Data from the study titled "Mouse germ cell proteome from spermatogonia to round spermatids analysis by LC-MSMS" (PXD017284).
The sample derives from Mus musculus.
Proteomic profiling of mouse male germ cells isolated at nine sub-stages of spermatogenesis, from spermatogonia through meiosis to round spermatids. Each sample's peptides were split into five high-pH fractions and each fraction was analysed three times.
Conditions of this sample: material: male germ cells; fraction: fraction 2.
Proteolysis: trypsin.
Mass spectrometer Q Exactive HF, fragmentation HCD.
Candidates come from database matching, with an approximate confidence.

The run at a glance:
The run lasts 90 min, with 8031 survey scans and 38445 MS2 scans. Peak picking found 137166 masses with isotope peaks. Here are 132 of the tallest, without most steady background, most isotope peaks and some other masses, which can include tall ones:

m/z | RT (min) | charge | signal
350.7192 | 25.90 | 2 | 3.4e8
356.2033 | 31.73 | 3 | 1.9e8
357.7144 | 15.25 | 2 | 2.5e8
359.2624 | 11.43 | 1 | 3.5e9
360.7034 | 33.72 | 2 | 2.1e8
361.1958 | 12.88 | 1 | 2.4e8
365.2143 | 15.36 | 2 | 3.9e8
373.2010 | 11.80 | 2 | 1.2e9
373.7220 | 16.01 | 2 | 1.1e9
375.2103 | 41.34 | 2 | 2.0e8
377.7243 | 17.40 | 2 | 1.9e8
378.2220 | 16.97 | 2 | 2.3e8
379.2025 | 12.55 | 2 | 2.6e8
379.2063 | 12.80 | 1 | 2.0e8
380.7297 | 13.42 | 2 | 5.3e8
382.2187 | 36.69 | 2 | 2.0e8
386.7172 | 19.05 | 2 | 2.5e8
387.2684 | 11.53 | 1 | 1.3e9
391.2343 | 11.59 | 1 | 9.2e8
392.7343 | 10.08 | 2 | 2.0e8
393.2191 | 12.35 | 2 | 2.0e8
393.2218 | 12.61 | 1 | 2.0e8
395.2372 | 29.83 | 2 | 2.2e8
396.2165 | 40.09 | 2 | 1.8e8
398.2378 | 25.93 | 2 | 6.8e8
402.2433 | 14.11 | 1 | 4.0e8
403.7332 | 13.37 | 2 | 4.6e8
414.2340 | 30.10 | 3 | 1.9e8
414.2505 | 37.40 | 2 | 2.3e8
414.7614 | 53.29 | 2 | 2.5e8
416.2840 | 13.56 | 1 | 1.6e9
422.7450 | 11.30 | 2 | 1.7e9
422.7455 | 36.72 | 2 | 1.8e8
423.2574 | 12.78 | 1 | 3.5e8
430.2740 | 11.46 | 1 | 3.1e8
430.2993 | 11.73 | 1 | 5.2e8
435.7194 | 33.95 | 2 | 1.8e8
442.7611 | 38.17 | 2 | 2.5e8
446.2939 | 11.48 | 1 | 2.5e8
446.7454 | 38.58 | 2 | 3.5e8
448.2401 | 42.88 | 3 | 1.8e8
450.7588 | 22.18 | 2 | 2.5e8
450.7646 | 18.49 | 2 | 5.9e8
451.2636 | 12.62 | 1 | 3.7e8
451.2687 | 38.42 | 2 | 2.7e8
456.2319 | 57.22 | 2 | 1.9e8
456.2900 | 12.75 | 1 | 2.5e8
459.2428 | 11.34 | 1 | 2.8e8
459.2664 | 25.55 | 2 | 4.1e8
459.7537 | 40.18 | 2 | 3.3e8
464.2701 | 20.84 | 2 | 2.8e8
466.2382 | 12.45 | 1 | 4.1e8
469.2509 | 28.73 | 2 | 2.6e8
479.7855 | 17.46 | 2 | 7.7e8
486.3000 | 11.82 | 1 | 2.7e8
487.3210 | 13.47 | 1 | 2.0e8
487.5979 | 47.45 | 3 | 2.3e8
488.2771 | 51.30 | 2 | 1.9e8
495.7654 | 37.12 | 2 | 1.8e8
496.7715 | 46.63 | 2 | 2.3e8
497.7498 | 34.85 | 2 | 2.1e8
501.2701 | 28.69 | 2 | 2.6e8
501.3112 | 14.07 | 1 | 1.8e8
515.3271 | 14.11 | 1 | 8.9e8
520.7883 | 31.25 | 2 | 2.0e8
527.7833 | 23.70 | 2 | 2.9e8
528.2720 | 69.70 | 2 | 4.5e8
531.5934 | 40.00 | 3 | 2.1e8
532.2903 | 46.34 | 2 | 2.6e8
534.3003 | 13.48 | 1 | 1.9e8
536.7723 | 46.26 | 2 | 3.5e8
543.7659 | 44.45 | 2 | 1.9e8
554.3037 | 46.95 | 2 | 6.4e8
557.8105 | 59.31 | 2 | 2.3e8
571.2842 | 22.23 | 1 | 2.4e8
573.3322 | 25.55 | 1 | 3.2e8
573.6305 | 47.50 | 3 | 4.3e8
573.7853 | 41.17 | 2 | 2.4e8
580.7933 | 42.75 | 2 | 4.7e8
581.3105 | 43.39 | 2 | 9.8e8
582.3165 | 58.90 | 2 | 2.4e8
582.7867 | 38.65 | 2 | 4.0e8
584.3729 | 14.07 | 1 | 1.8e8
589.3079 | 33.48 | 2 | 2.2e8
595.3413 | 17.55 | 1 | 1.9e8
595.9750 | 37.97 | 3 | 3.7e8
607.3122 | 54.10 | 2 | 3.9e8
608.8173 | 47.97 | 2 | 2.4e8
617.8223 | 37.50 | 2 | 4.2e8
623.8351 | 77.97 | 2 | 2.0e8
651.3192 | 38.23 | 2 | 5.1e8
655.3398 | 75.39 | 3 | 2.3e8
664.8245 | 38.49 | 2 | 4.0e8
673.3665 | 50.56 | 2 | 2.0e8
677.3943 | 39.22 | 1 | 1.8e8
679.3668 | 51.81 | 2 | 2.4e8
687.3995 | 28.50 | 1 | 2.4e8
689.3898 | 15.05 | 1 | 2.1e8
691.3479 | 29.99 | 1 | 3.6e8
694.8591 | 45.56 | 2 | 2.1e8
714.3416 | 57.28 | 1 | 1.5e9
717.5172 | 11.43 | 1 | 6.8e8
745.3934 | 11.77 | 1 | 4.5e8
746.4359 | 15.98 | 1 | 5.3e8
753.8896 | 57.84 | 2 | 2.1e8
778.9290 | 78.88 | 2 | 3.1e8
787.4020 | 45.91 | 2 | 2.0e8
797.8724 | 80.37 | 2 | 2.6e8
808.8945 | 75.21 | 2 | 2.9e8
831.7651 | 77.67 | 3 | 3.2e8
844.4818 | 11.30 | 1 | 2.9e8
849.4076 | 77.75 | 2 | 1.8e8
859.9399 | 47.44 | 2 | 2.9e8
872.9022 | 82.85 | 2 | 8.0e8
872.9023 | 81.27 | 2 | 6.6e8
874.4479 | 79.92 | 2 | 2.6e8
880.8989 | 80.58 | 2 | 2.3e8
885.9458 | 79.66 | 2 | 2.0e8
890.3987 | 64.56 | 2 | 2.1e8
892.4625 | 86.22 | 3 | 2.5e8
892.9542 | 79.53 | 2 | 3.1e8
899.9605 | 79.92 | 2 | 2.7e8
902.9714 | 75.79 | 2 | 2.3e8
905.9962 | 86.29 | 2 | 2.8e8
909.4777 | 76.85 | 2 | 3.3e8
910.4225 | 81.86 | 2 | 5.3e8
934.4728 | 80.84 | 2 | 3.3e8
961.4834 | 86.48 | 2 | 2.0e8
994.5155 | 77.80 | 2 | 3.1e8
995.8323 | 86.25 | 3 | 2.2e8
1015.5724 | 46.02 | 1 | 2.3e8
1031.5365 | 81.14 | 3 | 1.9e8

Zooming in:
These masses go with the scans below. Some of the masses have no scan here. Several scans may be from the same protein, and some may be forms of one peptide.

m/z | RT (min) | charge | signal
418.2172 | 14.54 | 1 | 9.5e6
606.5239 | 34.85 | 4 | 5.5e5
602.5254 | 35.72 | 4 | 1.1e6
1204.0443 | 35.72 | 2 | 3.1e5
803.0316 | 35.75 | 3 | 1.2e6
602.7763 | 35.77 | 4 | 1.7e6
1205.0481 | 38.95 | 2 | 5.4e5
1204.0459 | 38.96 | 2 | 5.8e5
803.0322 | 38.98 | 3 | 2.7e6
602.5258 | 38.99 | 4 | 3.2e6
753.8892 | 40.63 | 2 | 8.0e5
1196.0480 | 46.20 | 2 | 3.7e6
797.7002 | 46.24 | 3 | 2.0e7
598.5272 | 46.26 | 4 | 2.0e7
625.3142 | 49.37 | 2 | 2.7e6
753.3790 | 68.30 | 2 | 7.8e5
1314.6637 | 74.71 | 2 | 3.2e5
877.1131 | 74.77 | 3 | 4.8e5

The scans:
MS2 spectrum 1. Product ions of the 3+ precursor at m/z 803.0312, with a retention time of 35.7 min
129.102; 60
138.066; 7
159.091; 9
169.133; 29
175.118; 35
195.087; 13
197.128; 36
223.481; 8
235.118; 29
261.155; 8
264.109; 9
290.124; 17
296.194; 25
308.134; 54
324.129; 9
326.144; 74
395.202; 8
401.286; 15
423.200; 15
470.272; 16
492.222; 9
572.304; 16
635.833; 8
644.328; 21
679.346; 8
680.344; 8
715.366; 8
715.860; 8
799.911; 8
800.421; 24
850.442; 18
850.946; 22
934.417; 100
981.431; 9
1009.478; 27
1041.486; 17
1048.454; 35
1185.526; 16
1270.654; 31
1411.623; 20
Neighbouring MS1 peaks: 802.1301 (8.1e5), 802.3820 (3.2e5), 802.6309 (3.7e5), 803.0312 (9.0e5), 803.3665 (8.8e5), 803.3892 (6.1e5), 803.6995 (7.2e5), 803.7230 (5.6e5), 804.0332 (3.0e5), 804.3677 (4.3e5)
First choice: TSHPVVIDM(+15.99)PEHNPGQMGGTMR
Match probability: 90%
Other candidates: nothing close
Matched peaks:
169.13,internal PV-CO
175.12,y1
197.13,internal PV
235.12,internal HP
296.19,internal PVV
308.13,b3-H2O
326.14,b3
395.20,a4
423.20,b4
934.42,y9
1009.48,y19-CH4SO++
1041.49,y19++
1048.45,y10
1185.53,y11
1411.62,y13

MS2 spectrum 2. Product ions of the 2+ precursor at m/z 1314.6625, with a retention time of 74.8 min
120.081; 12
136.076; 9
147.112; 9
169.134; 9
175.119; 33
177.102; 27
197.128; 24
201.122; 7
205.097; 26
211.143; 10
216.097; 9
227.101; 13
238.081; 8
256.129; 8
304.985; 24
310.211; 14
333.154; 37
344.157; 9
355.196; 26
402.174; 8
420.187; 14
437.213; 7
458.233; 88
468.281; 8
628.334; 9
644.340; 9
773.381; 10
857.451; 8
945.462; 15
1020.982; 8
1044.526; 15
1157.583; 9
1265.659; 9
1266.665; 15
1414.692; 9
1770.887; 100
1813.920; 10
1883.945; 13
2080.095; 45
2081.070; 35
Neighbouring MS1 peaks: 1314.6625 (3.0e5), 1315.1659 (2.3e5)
First choice: GFQSQPVLPTSAEQIVATESVPGER picked at isotope +1
Match probability: 99%
Other candidates: nothing close
Matched peaks:
120.08,imm. F
169.13,internal PV-CO
175.12,y1
177.10,a2
197.13,internal PV
205.10,b2
211.14,internal LP
216.10,internal QS
310.21,internal PVL
333.15,b3
344.16,y3-NH3
402.17,b4-H2O
420.19,b4
458.23,y4
644.34,y6
773.38,y7
857.45,b8
945.46,y9
1044.53,y10
1414.69,y13
1770.89,y17
1883.95,y18
2080.10,y20

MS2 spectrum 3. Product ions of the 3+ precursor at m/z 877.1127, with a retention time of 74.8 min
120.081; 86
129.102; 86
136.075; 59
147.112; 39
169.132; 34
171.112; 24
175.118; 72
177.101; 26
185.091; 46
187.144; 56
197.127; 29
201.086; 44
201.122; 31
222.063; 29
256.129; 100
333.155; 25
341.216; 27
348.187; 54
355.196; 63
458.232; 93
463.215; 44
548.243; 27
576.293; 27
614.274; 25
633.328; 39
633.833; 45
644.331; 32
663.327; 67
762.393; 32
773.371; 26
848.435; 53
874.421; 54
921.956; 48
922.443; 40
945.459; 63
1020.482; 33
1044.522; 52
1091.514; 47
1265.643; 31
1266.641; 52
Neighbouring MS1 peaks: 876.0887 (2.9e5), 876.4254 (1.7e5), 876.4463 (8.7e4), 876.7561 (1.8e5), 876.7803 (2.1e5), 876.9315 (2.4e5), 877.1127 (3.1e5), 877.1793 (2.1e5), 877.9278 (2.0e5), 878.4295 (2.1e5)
First choice: GFQSQPVLPTSAEQIVATESVPGER picked at isotope +2
Match probability: 90%
Other candidates: nothing close
Matched peaks:
120.08,imm. F
175.12,y1
177.10,a2
333.16,b3
341.22,internal QIV
458.23,y4
548.24,b5
614.27,internal PTSAEQ
644.33,y6
773.37,y7
874.42,y8
945.46,y9
1044.52,y10

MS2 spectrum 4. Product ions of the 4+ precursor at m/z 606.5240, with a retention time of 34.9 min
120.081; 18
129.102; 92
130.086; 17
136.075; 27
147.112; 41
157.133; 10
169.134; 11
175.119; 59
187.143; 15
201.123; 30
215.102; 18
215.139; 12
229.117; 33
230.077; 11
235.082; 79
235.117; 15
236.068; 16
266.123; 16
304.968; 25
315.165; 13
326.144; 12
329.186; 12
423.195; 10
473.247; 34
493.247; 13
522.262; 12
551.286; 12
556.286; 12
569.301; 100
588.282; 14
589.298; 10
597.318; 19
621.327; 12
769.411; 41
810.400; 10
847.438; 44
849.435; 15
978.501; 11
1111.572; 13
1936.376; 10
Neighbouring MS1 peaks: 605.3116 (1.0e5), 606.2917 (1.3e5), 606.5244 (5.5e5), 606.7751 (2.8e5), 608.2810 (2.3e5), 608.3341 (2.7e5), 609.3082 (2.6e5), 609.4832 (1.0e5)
Against scan 1, this peptide measures about 16.00 Da heavier. The peaks in common include that scan's b3, b4 and y1.
First choice: TSHPVVIDM(+15.99)PEHNPGQM(+15.99)GGTMR
Match probability: 70%
Other candidates: TSHPVVIDMPEHNPGQM(+15.99)GGTM(+15.99)R [15%]; TSHPVVIDM(+15.99)PEHNPGQMGGTM(+15.99)R [5%]
Matched peaks for the first candidate:
175.12,y1
326.14,b3
423.20,b4
522.26,b5
621.33,b6
849.44,b8

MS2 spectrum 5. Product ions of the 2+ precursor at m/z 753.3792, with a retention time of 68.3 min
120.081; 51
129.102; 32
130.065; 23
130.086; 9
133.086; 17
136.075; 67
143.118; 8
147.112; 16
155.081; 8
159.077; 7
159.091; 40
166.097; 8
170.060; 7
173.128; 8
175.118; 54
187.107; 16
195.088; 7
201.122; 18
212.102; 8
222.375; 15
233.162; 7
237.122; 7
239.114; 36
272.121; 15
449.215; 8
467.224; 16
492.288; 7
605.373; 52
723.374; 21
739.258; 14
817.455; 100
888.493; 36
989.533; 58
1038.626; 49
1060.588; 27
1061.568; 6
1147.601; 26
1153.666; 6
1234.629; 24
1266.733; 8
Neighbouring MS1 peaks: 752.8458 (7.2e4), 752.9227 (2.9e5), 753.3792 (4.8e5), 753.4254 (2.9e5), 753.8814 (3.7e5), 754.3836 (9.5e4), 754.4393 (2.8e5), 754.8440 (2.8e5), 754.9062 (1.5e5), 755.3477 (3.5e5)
First choice: GDVSSATAPDLGFLR
Match probability: 99%
Other candidates: nothing close
Matched peaks:
120.08,imm. F
159.08,internal SA
175.12,y1
187.11,internal VS
272.12,b3
492.29,y4
605.37,y5
817.46,y7
888.49,y8
989.53,y9
1060.59,y10
1147.60,y11
1234.63,y12

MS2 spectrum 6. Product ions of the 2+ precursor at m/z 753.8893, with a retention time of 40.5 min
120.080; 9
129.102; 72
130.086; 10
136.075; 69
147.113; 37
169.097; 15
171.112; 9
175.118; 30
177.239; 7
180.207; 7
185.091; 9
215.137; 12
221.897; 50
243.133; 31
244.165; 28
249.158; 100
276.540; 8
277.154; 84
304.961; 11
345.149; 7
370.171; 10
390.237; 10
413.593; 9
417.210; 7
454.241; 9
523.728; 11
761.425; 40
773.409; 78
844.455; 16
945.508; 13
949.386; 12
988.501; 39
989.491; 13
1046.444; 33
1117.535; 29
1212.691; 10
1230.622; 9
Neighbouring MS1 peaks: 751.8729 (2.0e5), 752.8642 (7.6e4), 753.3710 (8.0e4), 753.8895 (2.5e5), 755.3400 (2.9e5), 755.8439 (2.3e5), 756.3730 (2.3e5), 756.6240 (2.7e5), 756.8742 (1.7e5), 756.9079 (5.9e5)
First choice: LYLEGSAPSGQVSAK
Match probability: 90%
Other candidates: nothing close
Matched peaks:
129.10,y1-H2O
130.09,y1-NH3
136.08,imm. Y
147.11,y1
169.10,internal AP
185.09,internal PS
215.14,internal LE-CO
243.13,internal LE
249.16,a2
277.15,b2
370.17,internal PSGQ
390.24,b3
773.41,y8
844.46,y9
988.50,y11
1117.54,y12
1230.62,y13

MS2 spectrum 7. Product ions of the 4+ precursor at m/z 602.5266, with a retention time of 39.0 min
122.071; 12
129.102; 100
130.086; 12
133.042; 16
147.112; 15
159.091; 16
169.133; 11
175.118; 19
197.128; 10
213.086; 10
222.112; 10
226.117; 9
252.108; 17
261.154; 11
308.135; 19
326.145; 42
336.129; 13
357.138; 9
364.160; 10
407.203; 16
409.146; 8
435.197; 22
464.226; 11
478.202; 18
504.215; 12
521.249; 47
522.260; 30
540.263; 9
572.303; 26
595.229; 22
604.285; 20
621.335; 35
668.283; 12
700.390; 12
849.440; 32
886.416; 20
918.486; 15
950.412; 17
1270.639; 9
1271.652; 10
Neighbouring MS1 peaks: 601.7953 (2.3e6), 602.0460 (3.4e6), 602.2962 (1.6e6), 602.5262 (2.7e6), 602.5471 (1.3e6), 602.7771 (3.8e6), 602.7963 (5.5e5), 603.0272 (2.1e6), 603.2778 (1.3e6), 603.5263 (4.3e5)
First choice: TSHPVVIDMPEHNPGQM(+15.99)GGTMR
Match probability: 90%
Other candidates: nothing close
Matched peaks:
175.12,y1
308.14,b3-H2O
326.15,b3
364.16,internal PEH
407.20,y3
464.23,y4
478.20,internal PEHN
504.22,y5-NH3
521.25,y5
522.26,b5
604.29,y6-CH4SO
621.34,b6
668.28,y6
849.44,b8
886.42,y9-CH4SO
950.41,y9

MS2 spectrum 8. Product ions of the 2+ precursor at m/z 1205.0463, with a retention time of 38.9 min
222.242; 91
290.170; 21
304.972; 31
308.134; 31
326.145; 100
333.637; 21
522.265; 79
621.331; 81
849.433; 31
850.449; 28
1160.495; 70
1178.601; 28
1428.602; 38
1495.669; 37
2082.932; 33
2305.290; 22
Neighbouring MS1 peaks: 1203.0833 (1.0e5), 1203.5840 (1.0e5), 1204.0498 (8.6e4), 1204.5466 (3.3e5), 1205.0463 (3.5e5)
First choice: TSHPVVIDM(+15.99)PEHNPGQMGGTMR picked at isotope +2
Match probability: 30%
Other candidates: TSHPVVIDMPEHNPGQM(+15.99)GGTMR picked at isotope +2 [15%]; TSHPVVIDMPEHNPGQMGGTM(+15.99)R picked at isotope +2 [10%]; something else [45%]
Matched peaks for the first candidate:
308.13,b3-H2O
326.15,b3
522.27,b5
621.33,b6
849.43,b8

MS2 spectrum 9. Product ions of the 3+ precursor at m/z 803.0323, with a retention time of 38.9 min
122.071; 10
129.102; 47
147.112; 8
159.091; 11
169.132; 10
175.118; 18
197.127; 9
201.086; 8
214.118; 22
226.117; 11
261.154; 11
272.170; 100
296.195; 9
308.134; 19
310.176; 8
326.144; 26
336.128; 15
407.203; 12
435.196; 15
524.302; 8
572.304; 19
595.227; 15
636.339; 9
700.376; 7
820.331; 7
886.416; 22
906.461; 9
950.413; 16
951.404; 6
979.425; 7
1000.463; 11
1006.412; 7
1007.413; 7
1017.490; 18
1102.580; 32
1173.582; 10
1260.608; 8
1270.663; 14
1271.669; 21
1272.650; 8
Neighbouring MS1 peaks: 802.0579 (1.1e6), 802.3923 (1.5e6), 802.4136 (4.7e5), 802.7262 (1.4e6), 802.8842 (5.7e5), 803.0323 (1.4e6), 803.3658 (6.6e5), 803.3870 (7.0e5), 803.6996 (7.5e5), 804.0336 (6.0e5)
First choice: TSHPVVIDMPEHNPGQM(+15.99)GGTMR
Match probability: 45%
Other candidates: TSHPVVIDMPEHNPGQMGGTM(+15.99)R [10%]; something else [45%]
Matched peaks for the first candidate:
175.12,y1
308.13,b3-H2O
326.14,b3
407.20,y3
886.42,y9-CH4SO
950.41,y9
1000.46,y10-CH4SO

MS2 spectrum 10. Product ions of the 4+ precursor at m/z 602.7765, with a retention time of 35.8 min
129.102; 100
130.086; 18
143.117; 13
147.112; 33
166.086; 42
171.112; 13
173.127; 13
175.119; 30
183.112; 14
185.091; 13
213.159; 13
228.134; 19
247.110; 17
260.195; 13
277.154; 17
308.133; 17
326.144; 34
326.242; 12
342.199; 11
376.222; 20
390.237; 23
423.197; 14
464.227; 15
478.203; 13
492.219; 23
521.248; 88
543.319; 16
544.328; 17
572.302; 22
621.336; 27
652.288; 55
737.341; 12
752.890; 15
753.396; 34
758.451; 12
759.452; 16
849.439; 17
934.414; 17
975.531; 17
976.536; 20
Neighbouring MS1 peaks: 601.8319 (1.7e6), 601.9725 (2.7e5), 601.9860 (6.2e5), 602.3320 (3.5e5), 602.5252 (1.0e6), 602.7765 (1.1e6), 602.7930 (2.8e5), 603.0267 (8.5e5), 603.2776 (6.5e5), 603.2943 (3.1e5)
First choice: TSHPVVIDM(+15.99)PEHNPGQMGGTMR picked at isotope +1
Match probability: 85%
Other candidates: something else [15%]
Matched peaks:
175.12,y1
308.13,b3-H2O
326.14,b3
423.20,b4
464.23,y4
478.20,internal PEHN
521.25,y5
621.34,b6
652.29,y6
737.34,b13++
849.44,b8
934.41,y9

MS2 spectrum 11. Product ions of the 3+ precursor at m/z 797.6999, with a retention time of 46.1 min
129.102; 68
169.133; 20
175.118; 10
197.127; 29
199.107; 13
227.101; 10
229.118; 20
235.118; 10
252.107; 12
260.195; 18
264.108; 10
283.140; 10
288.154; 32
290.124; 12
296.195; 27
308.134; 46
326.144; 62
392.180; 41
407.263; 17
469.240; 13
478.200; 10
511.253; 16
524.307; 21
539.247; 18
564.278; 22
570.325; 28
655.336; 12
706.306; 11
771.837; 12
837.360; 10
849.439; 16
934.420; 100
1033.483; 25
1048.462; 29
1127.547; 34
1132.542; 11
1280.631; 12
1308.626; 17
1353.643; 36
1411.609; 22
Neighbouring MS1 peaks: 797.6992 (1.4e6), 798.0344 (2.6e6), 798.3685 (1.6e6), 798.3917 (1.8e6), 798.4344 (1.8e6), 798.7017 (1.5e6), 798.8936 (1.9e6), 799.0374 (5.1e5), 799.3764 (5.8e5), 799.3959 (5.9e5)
Relative to scan 1, this peptide measures about 15.99 Da lighter. Shared peaks include that scan's b3, y1, y9, y10 and y13. Moved by the same mass, divided by the ion's charge: that scan's y19++ to 1033.48.
First choice: TSHPVVIDMPEHNPGQMGGTMR
Match probability: 90%
Other candidates: nothing close
Matched peaks:
175.12,y1
283.14,internal PGQ
296.20,internal PVV
308.13,b3-H2O
326.14,b3
478.20,internal PEHN
524.31,internal PVVID
706.31,y13++
771.84,y14++
837.36,y8
849.44,b8
934.42,y9
1033.48,y19++
1048.46,y10
1411.61,y13

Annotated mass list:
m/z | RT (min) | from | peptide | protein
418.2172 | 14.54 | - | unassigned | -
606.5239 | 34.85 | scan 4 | TSHPVVIDM(+15.99)PEHNPGQM(+15.99)GGTMR (site uncertain) | Ctps1
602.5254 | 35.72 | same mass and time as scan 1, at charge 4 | TSHPVVIDM(+15.99)PEHNPGQMGGTMR | Ctps1
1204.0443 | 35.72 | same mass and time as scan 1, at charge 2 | TSHPVVIDM(+15.99)PEHNPGQMGGTMR | Ctps1
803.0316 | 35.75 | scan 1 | TSHPVVIDM(+15.99)PEHNPGQMGGTMR | Ctps1
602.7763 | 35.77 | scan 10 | TSHPVVIDM(+15.99)PEHNPGQMGGTMR picked at isotope +1 | Ctps1
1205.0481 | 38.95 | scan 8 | TSHPVVIDM(+15.99)PEHNPGQMGGTMR picked at isotope +2 (only a guess) | Ctps1, if the peptide is right
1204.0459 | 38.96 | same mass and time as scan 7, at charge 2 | TSHPVVIDMPEHNPGQM(+15.99)GGTMR | Ctps1
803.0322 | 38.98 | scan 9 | TSHPVVIDMPEHNPGQM(+15.99)GGTMR (only a guess) | Ctps1, if the peptide is right
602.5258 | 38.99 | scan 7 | TSHPVVIDMPEHNPGQM(+15.99)GGTMR | Ctps1
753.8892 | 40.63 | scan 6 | LYLEGSAPSGQVSAK | Lyst
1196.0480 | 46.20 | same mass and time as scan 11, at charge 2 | TSHPVVIDMPEHNPGQMGGTMR | Ctps1
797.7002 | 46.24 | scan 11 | TSHPVVIDMPEHNPGQMGGTMR | Ctps1
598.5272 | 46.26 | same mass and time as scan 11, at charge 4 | TSHPVVIDMPEHNPGQMGGTMR | Ctps1
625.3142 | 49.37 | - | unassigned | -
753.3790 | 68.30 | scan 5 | GDVSSATAPDLGFLR | Lyst
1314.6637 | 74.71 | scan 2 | GFQSQPVLPTSAEQIVATESVPGER picked at isotope +1 | Lyst
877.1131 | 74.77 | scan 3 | GFQSQPVLPTSAEQIVATESVPGER picked at isotope +2 | Lyst

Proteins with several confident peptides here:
- Scans 2, 3, 5 and 6: 3 peptides of Lysosomal-trafficking regulator (Lyst, P97412). These scans cover residues 122-136, 1035-1049 and 1057-1081 of its 3788 residues.